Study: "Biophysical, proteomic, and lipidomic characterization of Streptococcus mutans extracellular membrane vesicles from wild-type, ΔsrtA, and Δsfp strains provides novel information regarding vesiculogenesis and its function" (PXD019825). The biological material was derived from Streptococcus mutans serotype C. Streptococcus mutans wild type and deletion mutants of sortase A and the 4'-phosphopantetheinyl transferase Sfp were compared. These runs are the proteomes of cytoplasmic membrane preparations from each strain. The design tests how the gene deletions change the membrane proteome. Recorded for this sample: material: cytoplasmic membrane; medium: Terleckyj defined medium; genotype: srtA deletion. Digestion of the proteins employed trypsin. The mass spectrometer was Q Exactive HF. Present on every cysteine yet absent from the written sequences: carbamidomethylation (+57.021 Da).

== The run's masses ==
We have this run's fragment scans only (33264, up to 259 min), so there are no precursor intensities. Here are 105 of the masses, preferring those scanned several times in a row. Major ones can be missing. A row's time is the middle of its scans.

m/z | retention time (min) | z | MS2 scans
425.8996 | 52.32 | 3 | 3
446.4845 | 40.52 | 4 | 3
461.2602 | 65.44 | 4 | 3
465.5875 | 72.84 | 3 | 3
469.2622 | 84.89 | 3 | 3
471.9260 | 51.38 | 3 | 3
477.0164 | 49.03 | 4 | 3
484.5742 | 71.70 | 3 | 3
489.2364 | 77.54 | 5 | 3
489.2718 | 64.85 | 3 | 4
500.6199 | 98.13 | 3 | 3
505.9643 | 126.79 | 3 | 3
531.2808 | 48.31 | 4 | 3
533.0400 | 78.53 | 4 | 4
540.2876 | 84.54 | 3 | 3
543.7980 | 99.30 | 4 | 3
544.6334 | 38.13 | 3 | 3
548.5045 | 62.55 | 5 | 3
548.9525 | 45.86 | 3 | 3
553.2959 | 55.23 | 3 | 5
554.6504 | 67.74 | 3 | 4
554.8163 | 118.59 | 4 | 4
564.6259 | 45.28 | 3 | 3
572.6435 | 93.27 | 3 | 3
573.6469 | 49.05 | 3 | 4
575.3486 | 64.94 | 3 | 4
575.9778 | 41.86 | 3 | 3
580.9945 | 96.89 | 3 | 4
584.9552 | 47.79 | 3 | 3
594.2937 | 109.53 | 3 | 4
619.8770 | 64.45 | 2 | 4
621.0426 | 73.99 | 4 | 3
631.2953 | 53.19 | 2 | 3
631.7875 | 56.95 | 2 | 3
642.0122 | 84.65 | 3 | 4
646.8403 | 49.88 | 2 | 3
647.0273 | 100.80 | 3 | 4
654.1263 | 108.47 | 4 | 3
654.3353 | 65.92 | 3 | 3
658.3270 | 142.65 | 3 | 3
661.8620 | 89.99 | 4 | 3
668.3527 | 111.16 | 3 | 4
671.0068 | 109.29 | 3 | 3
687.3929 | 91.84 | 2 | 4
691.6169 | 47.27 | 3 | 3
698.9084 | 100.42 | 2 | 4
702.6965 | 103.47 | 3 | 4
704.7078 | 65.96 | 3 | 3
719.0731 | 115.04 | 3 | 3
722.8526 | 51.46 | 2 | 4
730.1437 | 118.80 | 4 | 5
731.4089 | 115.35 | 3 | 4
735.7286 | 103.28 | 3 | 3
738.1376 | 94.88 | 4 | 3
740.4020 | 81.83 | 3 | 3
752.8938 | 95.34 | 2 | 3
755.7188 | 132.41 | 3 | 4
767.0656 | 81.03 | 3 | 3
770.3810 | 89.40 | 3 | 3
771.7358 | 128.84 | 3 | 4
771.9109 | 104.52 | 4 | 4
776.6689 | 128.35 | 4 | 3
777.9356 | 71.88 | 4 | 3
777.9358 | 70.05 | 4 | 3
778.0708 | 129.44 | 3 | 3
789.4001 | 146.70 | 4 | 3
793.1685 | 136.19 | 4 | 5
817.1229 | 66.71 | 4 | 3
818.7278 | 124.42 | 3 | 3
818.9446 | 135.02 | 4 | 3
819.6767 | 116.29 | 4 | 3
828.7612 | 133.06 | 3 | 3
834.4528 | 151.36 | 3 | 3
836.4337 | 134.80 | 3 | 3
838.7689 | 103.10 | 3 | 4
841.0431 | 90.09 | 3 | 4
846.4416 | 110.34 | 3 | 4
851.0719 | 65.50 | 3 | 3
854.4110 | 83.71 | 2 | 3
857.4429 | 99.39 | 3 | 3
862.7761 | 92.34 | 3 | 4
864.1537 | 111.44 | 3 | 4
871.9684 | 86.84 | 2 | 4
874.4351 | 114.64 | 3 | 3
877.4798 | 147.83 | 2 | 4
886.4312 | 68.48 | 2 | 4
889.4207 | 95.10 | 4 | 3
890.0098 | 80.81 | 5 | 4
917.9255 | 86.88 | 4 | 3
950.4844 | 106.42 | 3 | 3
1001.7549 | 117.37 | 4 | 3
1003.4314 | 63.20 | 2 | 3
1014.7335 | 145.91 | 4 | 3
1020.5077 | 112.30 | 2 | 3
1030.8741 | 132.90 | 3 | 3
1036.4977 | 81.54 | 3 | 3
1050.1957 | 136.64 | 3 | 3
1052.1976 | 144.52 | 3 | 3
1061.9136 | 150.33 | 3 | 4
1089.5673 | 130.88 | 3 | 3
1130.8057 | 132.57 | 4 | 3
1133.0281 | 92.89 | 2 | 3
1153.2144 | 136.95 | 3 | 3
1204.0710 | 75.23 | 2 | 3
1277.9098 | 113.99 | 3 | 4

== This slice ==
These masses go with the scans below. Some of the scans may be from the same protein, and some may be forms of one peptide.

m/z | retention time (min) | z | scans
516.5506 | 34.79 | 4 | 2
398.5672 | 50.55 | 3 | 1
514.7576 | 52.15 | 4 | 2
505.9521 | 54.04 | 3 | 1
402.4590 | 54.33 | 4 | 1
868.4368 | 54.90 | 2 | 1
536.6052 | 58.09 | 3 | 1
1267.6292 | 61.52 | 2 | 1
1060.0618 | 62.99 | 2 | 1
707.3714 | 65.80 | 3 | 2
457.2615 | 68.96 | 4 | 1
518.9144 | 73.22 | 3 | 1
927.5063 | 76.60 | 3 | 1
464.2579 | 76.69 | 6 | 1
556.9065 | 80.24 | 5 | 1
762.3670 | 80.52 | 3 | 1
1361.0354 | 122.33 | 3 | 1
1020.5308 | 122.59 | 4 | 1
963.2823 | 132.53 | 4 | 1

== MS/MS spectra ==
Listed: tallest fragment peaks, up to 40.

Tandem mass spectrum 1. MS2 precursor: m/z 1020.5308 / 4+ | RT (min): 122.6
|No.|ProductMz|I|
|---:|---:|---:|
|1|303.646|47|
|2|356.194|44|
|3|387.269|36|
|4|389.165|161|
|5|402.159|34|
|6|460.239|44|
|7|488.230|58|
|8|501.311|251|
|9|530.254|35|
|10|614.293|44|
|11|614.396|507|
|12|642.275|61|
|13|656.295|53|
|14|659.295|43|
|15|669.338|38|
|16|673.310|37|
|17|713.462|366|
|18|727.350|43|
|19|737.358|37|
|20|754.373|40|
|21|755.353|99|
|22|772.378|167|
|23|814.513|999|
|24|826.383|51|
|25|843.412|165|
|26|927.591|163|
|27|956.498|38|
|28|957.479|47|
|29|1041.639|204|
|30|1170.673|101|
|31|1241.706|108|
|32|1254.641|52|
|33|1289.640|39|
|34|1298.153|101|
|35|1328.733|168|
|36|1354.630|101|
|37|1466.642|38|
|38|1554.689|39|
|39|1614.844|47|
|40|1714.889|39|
Fragment ions:
y3 +LVR 387.269
y4 +N 501.311
y5 +L 614.396
y6 +V 713.462
y7 +T 814.513
y8 +L 927.591
y9 +N 1041.639
y10 +E 1170.673
y11 +A 1241.706
y12 +S 1328.733
b4 389.165
b5 +V 488.230
b7 +GN 659.295
b8 +I 772.378
b9 +A 843.412
b10 +I 956.498
b7-NH3 642.275
b8-H2O 754.373
b8-NH3 755.353
b9-NH3 826.383
b14-H2O 1354.630
a5 460.239
int. SAEN 402.159
Rank 1: VSSDVGNIAIQNSSLSNIDVVDHTGDISAENLTVLNLVR [90%]
Protein: a variant or close relative of DUF4097 family beta strand repeat protein (IGS65_000250, A0AAX1K2D8)

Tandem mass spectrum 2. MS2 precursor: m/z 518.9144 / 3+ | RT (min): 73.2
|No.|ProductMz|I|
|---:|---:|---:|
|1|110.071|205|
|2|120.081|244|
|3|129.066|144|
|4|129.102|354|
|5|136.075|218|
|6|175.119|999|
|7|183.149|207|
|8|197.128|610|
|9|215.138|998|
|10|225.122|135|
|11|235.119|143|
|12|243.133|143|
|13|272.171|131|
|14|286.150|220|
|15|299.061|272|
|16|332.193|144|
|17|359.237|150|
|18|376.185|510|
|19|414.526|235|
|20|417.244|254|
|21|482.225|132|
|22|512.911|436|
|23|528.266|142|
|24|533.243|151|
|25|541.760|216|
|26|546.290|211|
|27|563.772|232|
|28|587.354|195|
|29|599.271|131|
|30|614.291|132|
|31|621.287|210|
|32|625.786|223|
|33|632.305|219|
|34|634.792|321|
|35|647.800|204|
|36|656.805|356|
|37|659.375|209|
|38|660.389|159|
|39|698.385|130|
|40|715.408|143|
Fragment ions: no assignments
Rank 1: not identified

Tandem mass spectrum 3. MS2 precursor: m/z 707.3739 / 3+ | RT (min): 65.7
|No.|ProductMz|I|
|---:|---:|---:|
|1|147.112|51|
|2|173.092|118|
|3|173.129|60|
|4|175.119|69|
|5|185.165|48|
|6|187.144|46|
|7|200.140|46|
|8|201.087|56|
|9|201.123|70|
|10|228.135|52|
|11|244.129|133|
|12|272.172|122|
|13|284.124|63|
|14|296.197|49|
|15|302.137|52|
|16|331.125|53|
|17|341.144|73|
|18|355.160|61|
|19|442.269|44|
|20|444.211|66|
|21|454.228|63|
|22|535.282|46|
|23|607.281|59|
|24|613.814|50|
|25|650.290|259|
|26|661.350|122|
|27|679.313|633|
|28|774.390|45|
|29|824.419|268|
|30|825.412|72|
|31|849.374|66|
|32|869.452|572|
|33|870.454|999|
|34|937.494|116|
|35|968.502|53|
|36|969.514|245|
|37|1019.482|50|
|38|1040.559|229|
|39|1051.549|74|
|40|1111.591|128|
Fragment ions:
y1 +K 147.112
y6 661.350
y7 +Y 824.419
y8 +I 937.494
y9 +N 1051.549
b4 442.269
y2-H2O 200.140
y2-NH3 201.123
b3-H2O 296.197
b8-NH3 825.412
a2 187.144
Rank 1: ITVQQNTGNLNIYN(deam)SQIAK [60%] or ITVQQNTGNLNIYNSQ(deam)IAK [25%]
Protein: DUF4097 family beta strand repeat protein (IGS65_000250, A0AAX1K2D8)

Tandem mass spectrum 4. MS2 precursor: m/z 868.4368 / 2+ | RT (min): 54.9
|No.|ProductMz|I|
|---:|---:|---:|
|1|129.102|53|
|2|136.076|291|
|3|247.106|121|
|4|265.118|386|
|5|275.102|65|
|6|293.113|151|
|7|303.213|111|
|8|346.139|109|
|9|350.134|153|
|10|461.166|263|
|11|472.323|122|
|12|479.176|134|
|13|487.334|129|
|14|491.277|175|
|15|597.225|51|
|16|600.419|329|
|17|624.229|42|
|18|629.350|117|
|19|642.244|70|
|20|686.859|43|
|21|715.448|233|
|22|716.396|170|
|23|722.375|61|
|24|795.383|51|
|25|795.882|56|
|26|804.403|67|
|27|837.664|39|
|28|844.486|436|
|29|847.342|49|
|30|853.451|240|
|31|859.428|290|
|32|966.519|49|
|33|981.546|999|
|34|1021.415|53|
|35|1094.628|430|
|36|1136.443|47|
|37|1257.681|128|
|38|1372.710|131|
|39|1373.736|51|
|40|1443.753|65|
Fragment ions:
y2 +RK 303.213
y4 +AI 487.334
y5 +L 600.419
y6 +D 715.448
y7 +E 844.486
y8 +H 981.546
y8^2 491.277
y9 +L 1094.628
y10 +Y 1257.681
y10^2 629.350
y11 +D 1372.710
y11^2 686.859
y12 +A 1443.753
y12^2 722.375
b2 +EY 293.113
b4 +AD 479.176
b5 +Y 642.244
b8 +LHE 1021.415
b9 +D 1136.443
b13^2 795.383
y1-H2O 129.102
b2-H2O 275.102
b3-H2O 346.139
b4-H2O 461.166
b5-H2O 624.229
a2 265.118
p-H2O^2 859.428
int. YAD 350.134
Y immonium 136.076
b13^2 iso1 795.882
Rank 1: EYADYLHEDLAIRK [99%]
Protein: Small ribosomal subunit protein uS3 (rpsC, P59186)

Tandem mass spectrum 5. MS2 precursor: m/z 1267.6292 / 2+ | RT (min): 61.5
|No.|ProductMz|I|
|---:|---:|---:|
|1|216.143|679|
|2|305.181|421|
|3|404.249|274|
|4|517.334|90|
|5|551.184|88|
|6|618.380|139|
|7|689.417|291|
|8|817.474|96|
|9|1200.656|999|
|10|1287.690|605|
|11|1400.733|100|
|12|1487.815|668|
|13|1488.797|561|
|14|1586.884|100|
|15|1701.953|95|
Fragment ions:
y3 +SAK 305.181
y4 +V 404.249
y5 +I 517.334
y6 +T 618.380
y7 +A 689.417
y8 +Q 817.474
y12 1200.656
y13 +S 1287.690
y15 +SL 1487.815
y16 +V 1586.884
Rank 1: MTNNTGNTNVSLSPQSAQATIVSAK [90%]
Protein: DUF4097 family beta strand repeat protein (IGS65_000250, A0AAX1K2D8)

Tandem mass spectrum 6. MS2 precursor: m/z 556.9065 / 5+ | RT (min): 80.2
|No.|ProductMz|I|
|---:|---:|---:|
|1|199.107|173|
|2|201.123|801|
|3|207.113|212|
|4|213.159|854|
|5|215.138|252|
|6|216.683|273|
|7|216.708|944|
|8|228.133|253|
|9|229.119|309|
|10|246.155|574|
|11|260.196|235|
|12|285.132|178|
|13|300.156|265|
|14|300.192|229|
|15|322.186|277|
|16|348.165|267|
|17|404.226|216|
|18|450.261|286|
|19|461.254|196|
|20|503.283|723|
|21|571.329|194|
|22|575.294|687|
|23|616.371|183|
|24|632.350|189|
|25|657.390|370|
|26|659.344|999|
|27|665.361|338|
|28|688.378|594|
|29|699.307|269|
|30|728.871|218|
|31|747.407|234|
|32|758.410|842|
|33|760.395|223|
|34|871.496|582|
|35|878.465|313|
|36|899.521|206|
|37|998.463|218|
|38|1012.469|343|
Fragment ions:
y2 +AR 246.155
y6 659.344
y7 +V 758.410
y8 +L 871.496
y14^2 760.395
b2 +QV 228.133
b3-NH3 348.165
b5-NH3 575.294
b6-NH3 688.378
b16-NH3^2 878.465
int. LDA 300.156
int. AHL 322.186
Rank 1: QVHINIVEIKSPDLDAHLVGENIAR [90%]
Protein: Small ribosomal subunit protein uS3 (rpsC, P59186)

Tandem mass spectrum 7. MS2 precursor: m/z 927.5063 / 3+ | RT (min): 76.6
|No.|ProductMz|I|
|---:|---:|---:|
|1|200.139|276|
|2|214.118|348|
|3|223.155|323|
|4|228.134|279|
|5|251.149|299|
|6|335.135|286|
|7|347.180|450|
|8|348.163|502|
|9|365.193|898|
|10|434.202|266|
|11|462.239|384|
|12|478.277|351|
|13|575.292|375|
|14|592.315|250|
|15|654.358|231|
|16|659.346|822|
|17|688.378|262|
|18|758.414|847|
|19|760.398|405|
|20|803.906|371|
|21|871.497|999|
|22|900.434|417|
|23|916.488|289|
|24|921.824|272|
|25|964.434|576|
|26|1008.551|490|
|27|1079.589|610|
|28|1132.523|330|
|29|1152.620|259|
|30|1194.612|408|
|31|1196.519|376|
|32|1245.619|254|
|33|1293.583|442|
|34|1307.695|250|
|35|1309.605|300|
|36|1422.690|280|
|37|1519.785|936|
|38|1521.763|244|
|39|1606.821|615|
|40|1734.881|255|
The same neutral mass as scan 6, in a different charge state, but 4 min earlier. The peaks in common include scan 6's b2, y6, y7, y8 and y14^2.
Fragment ions:
y6 659.346
y7 +V 758.414
y8 +L 871.497
y9 +H 1008.551
y10 +A 1079.589
y11 +D 1194.612
y12 +L 1307.695
y12^2 654.358
y14 +PD 1519.785
y14^2 760.398
y15 +S 1606.821
y15^2 803.906
y16 +K 1734.881
b2 +QV 228.134
b3 +H 365.193
b4 +I 478.277
b5 +N 592.315
b3-H2O 347.180
b3-NH3 348.163
b5-NH3 575.292
b6-NH3 688.378
b8-NH3 916.488
a2 200.139
p-NH3^3 921.824
int. HI-CO 223.155
int. HI 251.149
Rank 1: QVHINIVEIKSPDLDAHLVGENIAR [99%]
Protein: Small ribosomal subunit protein uS3 (rpsC, P59186)

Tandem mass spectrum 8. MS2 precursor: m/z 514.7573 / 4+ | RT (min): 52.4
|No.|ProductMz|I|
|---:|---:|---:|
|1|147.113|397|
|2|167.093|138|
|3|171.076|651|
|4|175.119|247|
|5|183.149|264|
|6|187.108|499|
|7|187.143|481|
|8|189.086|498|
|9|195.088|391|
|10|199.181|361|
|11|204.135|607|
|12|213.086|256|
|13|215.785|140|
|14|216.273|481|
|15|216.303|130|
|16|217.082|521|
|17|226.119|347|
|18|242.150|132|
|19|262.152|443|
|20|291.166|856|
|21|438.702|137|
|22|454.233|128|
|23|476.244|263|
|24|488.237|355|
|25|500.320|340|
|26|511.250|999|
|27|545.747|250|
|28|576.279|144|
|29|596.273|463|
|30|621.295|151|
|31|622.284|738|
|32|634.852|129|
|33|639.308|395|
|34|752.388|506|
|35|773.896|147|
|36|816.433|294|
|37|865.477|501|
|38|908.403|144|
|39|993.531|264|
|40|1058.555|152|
Fragment ions:
y1 +K 147.113
y2 +G 204.135
y3 +S 291.166
y4 +Y 454.233
y5 +G 511.250
y6 +Q 639.308
y7 +L 752.388
y8 +L 865.477
y9 +Q 993.531
y14^2 773.896
b2 +TD 217.082
b11^2 596.273
y2-NH3 187.108
y6-H2O 621.295
y6-NH3 622.284
b9-H2O 908.403
a2 189.086
int. GH-CO 167.093
int. GH 195.088
int. QL 242.150
Rank 1: TDVGHTDISHQLLQGYSGK [99%]
Protein: DUF4097 family beta strand repeat protein (IGS65_000250, A0AAX1K2D8)

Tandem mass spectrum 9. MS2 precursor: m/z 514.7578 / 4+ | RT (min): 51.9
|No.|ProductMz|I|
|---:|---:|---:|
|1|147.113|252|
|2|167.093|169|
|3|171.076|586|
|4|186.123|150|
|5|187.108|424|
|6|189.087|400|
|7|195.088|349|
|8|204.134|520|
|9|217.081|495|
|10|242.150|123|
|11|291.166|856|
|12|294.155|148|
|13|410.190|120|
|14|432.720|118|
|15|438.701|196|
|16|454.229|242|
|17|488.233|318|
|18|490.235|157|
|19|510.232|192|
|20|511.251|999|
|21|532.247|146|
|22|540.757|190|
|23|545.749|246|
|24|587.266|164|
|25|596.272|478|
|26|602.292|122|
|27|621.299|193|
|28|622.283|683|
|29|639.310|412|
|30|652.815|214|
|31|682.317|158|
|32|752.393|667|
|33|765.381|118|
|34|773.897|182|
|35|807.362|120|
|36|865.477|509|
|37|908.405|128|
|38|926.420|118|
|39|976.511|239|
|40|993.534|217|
The same precursor as scan 8. Recurring here: scan 8's y3, y4, y5, y6, y7, y8, y9 and y14^2.
Fragment ions:
y1 +K 147.113
y2 +G 204.134
y3 +S 291.166
y4 +Y 454.229
y5 +G 511.251
y6 +Q 639.310
y7 +L 752.393
y8 +L 865.477
y9 +Q 993.534
y14^2 773.897
b2 +TD 217.081
b5 +VGH 510.232
b9 926.420
b10^2 +H 532.247
b11^2 +Q 596.272
b12^2 +L 652.815
y2-H2O 186.123
y2-NH3 187.108
y6-H2O 621.299
y6-NH3 622.283
y9-NH3 976.511
y14-NH3^2 765.381
b9-H2O 908.405
b11-H2O^2 587.266
a2 189.087
int. GH-CO 167.093
int. GH 195.088
int. QL 242.150
int. VGH 294.155
Rank 1: TDVGHTDISHQLLQGYSGK [99%]
Protein: DUF4097 family beta strand repeat protein (IGS65_000250, A0AAX1K2D8)

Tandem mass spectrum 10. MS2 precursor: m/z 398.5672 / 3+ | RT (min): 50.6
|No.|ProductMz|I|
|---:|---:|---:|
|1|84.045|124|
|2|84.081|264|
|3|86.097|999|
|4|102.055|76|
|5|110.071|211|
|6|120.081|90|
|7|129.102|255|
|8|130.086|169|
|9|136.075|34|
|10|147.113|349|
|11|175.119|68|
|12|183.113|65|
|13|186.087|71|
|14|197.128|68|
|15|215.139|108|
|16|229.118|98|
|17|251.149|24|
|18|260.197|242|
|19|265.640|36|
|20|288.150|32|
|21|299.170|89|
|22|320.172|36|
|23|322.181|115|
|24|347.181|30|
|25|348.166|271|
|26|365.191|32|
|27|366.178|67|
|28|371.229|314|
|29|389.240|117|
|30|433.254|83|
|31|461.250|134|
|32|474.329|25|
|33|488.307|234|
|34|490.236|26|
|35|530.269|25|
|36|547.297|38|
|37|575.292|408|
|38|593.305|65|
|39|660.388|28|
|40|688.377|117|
Fragment ions:
y1 +K 147.113
y2 +I 260.197
y3 +E 389.240
y4 +V 488.307
b2 +Q(deam)V 229.118
b3 +H 366.178
b5 +IN 593.305
y1-H2O 129.102
y1-NH3 130.086
y3-H2O 371.229
b3-H2O 348.166
b4-H2O 461.250
b5-H2O 575.292
b5-H2O^2 288.150
b6-H2O 688.377
a1 102.055
int. HI 251.149
int. HIN 365.191
E-H2O immonium 84.045
K-NH3 immonium 84.081
L/I immonium 86.097
H immonium 110.071
Rank 1: Q(deam)VHINIVEIK [90%] or QVHIN(deam)IVEIK [5%]
Protein: Small ribosomal subunit protein uS3 (rpsC, P59186)

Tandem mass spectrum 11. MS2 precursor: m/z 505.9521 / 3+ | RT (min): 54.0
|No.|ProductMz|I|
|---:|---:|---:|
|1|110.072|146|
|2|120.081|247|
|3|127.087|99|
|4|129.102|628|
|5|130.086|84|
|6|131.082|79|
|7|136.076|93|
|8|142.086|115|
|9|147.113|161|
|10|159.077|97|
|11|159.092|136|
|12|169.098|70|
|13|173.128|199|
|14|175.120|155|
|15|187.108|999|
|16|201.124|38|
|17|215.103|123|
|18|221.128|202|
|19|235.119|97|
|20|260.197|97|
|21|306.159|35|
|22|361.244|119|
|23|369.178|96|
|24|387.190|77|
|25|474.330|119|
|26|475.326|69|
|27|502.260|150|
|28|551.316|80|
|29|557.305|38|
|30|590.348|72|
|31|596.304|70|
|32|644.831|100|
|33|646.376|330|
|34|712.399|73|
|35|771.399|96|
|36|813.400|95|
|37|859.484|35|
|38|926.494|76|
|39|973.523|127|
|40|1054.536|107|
Fragment ions:
y1 +K 147.113
y2 +I 260.197
y3 +T 361.244
y4 +I 474.330
y6 +GD 646.376
y8 +NV 859.484
y9 +N 973.523
y10^2 +K 551.316
b2 +DV 215.103
b7 771.399
y1-H2O 129.102
y1-NH3 130.086
a2 187.108
int. SI-CO 173.128
int. SI 201.124
int. GDIT 387.190
Rank 1: DVSIKNNVGDITIK [99%]
Protein: DUF4097 family beta strand repeat protein (IGS65_000250, A0AAX1K2D8)

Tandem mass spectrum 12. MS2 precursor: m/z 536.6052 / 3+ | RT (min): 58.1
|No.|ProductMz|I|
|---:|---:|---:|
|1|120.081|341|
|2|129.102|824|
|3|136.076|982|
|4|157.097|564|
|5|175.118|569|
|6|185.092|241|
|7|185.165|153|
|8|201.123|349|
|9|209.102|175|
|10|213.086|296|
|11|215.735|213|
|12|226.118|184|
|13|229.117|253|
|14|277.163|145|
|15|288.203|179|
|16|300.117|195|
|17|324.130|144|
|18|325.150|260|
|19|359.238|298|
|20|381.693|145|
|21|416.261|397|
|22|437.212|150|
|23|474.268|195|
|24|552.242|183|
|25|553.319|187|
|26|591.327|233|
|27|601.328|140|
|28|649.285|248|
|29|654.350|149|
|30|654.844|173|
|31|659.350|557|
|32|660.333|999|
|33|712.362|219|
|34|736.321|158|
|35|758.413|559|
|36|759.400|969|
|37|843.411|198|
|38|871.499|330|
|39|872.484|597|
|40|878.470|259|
Fragment ions:
y1 +R 175.118
y3 +IA 359.238
y4 +N(deam) 474.268
y6 +GE 660.333
y7 +V 759.400
y8 +L 872.484
y12^2 654.844
y13^2 +D 712.362
b2 +SP 185.092
b3 +D 300.117
b7 736.321
a2 157.097
int. DAH 324.130
int. LDAH 437.212
Rank 1: SPDLDAHLVGEN(deam)IAR [98%]
Protein: Small ribosomal subunit protein uS3 (rpsC, P59186)

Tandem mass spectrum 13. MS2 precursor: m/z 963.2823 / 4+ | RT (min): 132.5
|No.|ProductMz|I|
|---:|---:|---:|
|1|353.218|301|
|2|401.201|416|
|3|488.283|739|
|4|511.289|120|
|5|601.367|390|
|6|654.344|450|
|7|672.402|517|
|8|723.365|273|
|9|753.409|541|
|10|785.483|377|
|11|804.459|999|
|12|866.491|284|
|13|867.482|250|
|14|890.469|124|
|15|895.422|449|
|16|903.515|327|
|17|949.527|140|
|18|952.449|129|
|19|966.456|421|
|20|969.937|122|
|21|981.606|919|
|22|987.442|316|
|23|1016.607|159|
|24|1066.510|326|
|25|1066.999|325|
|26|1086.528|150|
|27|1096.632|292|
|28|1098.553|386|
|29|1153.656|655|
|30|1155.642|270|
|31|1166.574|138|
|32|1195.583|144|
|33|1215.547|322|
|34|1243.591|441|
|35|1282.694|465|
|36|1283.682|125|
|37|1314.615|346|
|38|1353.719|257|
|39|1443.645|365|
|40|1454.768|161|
Fragment ions: no assignments
Rank 1: no reliable match

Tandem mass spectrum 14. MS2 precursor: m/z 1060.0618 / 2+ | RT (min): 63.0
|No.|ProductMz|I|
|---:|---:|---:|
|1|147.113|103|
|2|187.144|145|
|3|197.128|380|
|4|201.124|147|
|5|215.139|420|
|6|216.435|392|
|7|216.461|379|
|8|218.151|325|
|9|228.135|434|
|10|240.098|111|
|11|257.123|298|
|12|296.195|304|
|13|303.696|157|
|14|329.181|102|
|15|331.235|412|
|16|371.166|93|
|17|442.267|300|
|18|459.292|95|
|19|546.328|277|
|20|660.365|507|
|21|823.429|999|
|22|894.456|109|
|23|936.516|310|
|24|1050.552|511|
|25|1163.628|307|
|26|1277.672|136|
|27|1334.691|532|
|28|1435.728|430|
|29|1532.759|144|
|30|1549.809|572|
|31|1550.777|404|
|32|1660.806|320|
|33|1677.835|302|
Fragment ions:
y1 +K 147.113
y2 +A 218.151
y3 +I 331.235
y4 +Q 459.292
y5 +S 546.328
y6 +N 660.365
y7 +Y 823.429
y8 +I 936.516
y9 +N 1050.552
y10 +L 1163.628
y11 +N 1277.672
y12 +G 1334.691
y13 +T 1435.728
y14 +N 1549.809
y15 +Q 1677.835
b2 +IT 215.139
b4 +VQ 442.267
b15 1660.806
y2-NH3 201.124
y14-NH3 1532.759
y16-H2O^2 894.456
b2-H2O 197.128
b3-H2O 296.195
a2 187.144
int. VQ 228.135
int. QQ 257.123
int. TVQ 329.181
int. QQN 371.166
Rank 1: ITVQQNTGNLNIYNSQIAK [99%]
Protein: DUF4097 family beta strand repeat protein (IGS65_000250, A0AAX1K2D8)

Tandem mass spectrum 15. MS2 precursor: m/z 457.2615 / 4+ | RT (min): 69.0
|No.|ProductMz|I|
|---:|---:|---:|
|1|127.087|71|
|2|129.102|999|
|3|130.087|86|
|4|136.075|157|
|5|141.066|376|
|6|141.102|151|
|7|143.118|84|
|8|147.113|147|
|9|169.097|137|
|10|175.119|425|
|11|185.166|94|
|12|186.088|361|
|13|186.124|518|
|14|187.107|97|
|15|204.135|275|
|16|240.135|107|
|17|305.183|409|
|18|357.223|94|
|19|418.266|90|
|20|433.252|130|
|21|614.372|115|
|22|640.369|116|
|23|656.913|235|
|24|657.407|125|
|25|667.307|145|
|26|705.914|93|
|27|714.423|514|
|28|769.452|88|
Fragment ions:
y1 +K 147.113
y2 +G 204.135
y3 +T 305.183
y4 +L 418.266
y12^2 656.913
y13^2 +D 714.423
b3 +GGA 186.088
y1-H2O 129.102
y1-NH3 130.087
y2-H2O 186.124
y2-NH3 187.107
y13-NH3^2 705.914
Rank 1: GGANVDALRAQLNKLTGK [90%]
Protein: Small ribosomal subunit protein uS3 (rpsC, P59186)

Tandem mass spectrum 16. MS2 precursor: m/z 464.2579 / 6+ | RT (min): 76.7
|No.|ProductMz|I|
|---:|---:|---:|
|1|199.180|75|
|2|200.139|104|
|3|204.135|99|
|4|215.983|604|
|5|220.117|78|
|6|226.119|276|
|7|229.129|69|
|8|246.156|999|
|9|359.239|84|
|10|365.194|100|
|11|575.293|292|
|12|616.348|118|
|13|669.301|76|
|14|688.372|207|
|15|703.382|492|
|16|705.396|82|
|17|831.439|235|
Fragment ions:
y2 +AR 246.156
y3 +I 359.239
b3 +QVH 365.194
b6 +INI 705.396
y2-NH3 229.129
b5-NH3 575.293
b6-NH3 688.372
a2 200.139
Rank 1: QVHINIVEIKSPDLDAHLVGENIAR [60%]
Protein: Small ribosomal subunit protein uS3 (rpsC, P59186), if the peptide is right

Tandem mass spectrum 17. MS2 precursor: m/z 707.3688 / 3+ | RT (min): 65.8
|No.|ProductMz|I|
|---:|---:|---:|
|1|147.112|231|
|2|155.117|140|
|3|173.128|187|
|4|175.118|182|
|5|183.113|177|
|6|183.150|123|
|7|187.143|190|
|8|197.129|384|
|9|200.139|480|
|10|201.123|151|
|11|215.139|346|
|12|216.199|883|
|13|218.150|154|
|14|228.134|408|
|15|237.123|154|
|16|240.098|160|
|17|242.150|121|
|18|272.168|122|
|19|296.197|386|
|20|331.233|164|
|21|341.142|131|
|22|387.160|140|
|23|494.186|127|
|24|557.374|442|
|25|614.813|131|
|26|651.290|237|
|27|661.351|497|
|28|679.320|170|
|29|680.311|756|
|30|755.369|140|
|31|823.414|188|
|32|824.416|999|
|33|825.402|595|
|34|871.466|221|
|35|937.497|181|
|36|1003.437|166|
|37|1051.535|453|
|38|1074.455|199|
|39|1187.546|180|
Compared with scan 14, this peptide measures about 0.98 Da heavier. The peaks in common include that scan's b2, y1, y2 and y3. Moved by the same mass: scan 14's y6 to 661.351, y7 to 824.416, y8 to 937.497, y9 to 1051.535.
Fragment ions:
y1 +K 147.112
y2 +A 218.150
y3 +I 331.233
y6 +N(deam)SQ 661.351
y7 +Y 824.416
y8 +I 937.497
y9 +N 1051.535
b2 +IT 215.139
y2-H2O 200.139
y2-NH3 201.123
b2-H2O 197.129
b3-H2O 296.197
b8-NH3 825.402
a2 187.143
int. VQ 228.134
int. QI 242.150
int. NTGN 387.160
int. YN(deam)SQ 494.186
Rank 1: ITVQQNTGNLNIYN(deam)SQIAK [55%] or ITVQQNTGNLNIYNSQ(deam)IAK [30%]
Protein: DUF4097 family beta strand repeat protein (IGS65_000250, A0AAX1K2D8)

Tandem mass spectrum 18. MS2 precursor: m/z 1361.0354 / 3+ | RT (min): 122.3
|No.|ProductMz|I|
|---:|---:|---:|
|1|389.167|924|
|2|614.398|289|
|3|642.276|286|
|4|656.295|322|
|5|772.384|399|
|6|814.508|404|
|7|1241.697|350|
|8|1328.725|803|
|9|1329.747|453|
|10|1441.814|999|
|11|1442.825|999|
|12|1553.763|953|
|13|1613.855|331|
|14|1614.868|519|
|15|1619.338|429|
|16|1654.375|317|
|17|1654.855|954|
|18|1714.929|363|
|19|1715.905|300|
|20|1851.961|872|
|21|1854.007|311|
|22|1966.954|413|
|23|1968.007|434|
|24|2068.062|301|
Fragment ions:
y5 614.398
y7 +TV 814.508
y11 1241.697
y13 +IS 1441.814
y15 +GD 1613.855
y16 +T 1714.929
y17 +H 1851.961
y30^2 1619.338
y31^2 +A 1654.855
b4 389.167
b8 772.384
y29-H2O^2 1553.763
b7-NH3 642.276
y13 iso1 1442.825
y15 iso1 1614.868
Rank 1: VSSDVGNIAIQNSSLSDIDVVDHTGDISAENLTVLNLVR as its M+1 isotope [55%] or VSSDVGNIAIQNSSLSNIDVVDHTGDISAEN(deam)LTVLNLVR as its M+1 isotope [10%] or VSSDVGNIAIQNSSLSNIDVVDHTGDISAENLTVLNLVR as its M+2 isotope [10%] or VSSDVGNIAIQNSSLSN(deam)IDVVDHTGDISAENLTVLNLVR as its M+1 isotope [5%]
Protein: DUF4097 family beta strand repeat protein (IGS65_000250, A0AAX1K2D8), if the peptide is right

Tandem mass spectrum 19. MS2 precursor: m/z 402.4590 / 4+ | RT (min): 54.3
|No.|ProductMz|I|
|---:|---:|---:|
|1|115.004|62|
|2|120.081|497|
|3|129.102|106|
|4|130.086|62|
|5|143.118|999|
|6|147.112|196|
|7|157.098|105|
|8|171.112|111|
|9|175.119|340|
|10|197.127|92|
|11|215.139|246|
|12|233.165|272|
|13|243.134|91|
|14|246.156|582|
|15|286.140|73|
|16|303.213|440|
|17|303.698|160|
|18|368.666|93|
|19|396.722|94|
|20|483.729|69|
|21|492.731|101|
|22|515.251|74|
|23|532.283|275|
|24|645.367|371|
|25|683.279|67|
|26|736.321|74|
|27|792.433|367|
Fragment ions:
y1 +R 175.119
y2 +A 246.156
b7 736.321
b7^2 368.666
a2 157.098
Rank 1: SPDLDAHLVGENIAR [60%]
Protein: Small ribosomal subunit protein uS3 (rpsC, P59186), if the peptide is right

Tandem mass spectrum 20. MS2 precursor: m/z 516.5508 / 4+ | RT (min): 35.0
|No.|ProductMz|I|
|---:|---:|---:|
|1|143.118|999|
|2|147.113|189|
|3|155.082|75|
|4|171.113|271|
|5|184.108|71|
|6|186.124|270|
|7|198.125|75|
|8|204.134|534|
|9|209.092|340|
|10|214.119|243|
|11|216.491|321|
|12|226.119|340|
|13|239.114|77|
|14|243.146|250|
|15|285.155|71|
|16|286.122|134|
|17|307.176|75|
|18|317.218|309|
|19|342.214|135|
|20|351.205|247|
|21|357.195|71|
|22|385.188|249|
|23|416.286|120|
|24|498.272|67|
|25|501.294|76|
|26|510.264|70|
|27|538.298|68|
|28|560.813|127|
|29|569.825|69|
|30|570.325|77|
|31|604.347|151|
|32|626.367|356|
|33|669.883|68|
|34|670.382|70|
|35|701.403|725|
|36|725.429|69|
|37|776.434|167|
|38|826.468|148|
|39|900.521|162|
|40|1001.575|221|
Fragment ions:
y1 +K 147.113
y2 +G 204.134
y3 +I 317.218
y4 +V 416.286
y6 +GM 604.347
y7 +P 701.403
y7^2 351.205
y10 +TAK 1001.575
y10^2 501.294
y11^2 +H 569.825
y13^2 +SL 669.883
y15^2 +NV 776.434
b2 +AV 171.113
b3 +N 285.155
b6 +KVN 626.367
b7 +V 725.429
y2-H2O 186.124
y11-H2O^2 560.813
b4-H2O^2 198.125
a2 143.118
int. PG 155.082
int. VN 214.119
int. HT 239.114
int. NK 243.146
int. PGM 286.122
int. VNK 342.214
int. PGMV 385.188
int. PGMVI 498.272
y11^2 iso1 570.325
y13^2 iso1 670.382
Rank 1: AVNKVNVSLHTAKPGMVIGK [99%]
Protein: Small ribosomal subunit protein uS3 (rpsC, P59186)

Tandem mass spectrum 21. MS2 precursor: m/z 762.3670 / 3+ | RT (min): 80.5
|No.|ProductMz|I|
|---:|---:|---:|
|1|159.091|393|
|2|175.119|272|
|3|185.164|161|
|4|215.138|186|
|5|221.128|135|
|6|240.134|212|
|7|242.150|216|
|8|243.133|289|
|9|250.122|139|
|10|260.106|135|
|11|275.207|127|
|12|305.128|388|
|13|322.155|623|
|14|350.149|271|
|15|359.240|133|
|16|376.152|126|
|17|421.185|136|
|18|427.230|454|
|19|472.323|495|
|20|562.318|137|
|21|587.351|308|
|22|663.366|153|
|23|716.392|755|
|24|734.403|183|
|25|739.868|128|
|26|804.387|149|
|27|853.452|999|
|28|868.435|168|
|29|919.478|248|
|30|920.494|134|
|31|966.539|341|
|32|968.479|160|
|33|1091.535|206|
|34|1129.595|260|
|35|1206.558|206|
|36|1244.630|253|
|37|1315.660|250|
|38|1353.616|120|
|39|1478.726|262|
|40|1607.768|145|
Fragment ions:
y1 +R 175.119
y3 +AI 359.240
y4 +L 472.323
y5 +D 587.351
y6 +E 716.392
y7 +H 853.452
y7^2 427.230
y8 +L 966.539
y9 +Y 1129.595
y10 +D 1244.630
y11 +A 1315.660
y12 +Y 1478.726
y12^2 739.868
y13 +E 1607.768
y13^2 804.387
y14^2 +K 868.435
y16^2 +AE 968.479
b2 +WY 350.149
b3 +A 421.185
a2 322.155
W immonium 159.091
Rank 1: WYAEKEYADYLHEDLAIR [99%]
Protein: Small ribosomal subunit protein uS3 (rpsC, P59186)

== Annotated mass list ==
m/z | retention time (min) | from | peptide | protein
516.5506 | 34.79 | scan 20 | AVNKVNVSLHTAKPGMVIGK | rpsC
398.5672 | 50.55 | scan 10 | Q(deam)VHINIVEIK (site uncertain) | rpsC
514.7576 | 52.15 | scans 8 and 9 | TDVGHTDISHQLLQGYSGK | DUF4097 family beta strand repeat protein (A0AAX1K2D8)
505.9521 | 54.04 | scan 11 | DVSIKNNVGDITIK | DUF4097 family beta strand repeat protein (A0AAX1K2D8)
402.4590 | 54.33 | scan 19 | SPDLDAHLVGENIAR (uncertain) | rpsC, if the peptide is right
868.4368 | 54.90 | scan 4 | EYADYLHEDLAIRK | rpsC
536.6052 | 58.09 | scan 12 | SPDLDAHLVGEN(deam)IAR | rpsC
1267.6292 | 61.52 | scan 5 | MTNNTGNTNVSLSPQSAQATIVSAK | DUF4097 family beta strand repeat protein (A0AAX1K2D8)
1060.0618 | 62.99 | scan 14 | ITVQQNTGNLNIYNSQIAK | DUF4097 family beta strand repeat protein (A0AAX1K2D8)
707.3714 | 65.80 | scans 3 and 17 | ITVQQNTGNLNIYN(deam)SQIAK (site uncertain) | DUF4097 family beta strand repeat protein (A0AAX1K2D8)
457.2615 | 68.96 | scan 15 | GGANVDALRAQLNKLTGK | rpsC
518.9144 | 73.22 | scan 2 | unlabelled | -
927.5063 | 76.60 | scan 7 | QVHINIVEIKSPDLDAHLVGENIAR | rpsC
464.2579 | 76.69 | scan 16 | QVHINIVEIKSPDLDAHLVGENIAR (uncertain) | rpsC, if the peptide is right
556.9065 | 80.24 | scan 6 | QVHINIVEIKSPDLDAHLVGENIAR | rpsC
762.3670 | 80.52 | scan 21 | WYAEKEYADYLHEDLAIR | rpsC
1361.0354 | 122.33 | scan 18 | VSSDVGNIAIQNSSLSDIDVVDHTGDISAENLTVLNLVR as its M+1 isotope (uncertain) | DUF4097 family beta strand repeat protein (A0AAX1K2D8), if the peptide is right
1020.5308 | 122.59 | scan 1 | VSSDVGNIAIQNSSLSNIDVVDHTGDISAENLTVLNLVR | a variant or close relative of DUF4097 family beta strand repeat protein (A0AAX1K2D8)
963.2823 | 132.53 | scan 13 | unlabelled | -

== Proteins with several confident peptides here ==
- Scans 1, 3, 5, 8, 9, 11, 14 and 17: 5 peptides of DUF4097 family beta strand repeat protein (IGS65_000250, A0AAX1K2D8) or of its close relatives. Scan 18 may belong here too.
- Scans 4, 6, 7, 10, 12, 15, 20 and 21: 7 peptides of Small ribosomal subunit protein uS3 (rpsC, P59186). These scans cover residues 22-40 and 59-121 of its 217 residues. Scans 16 and 19 may belong here too.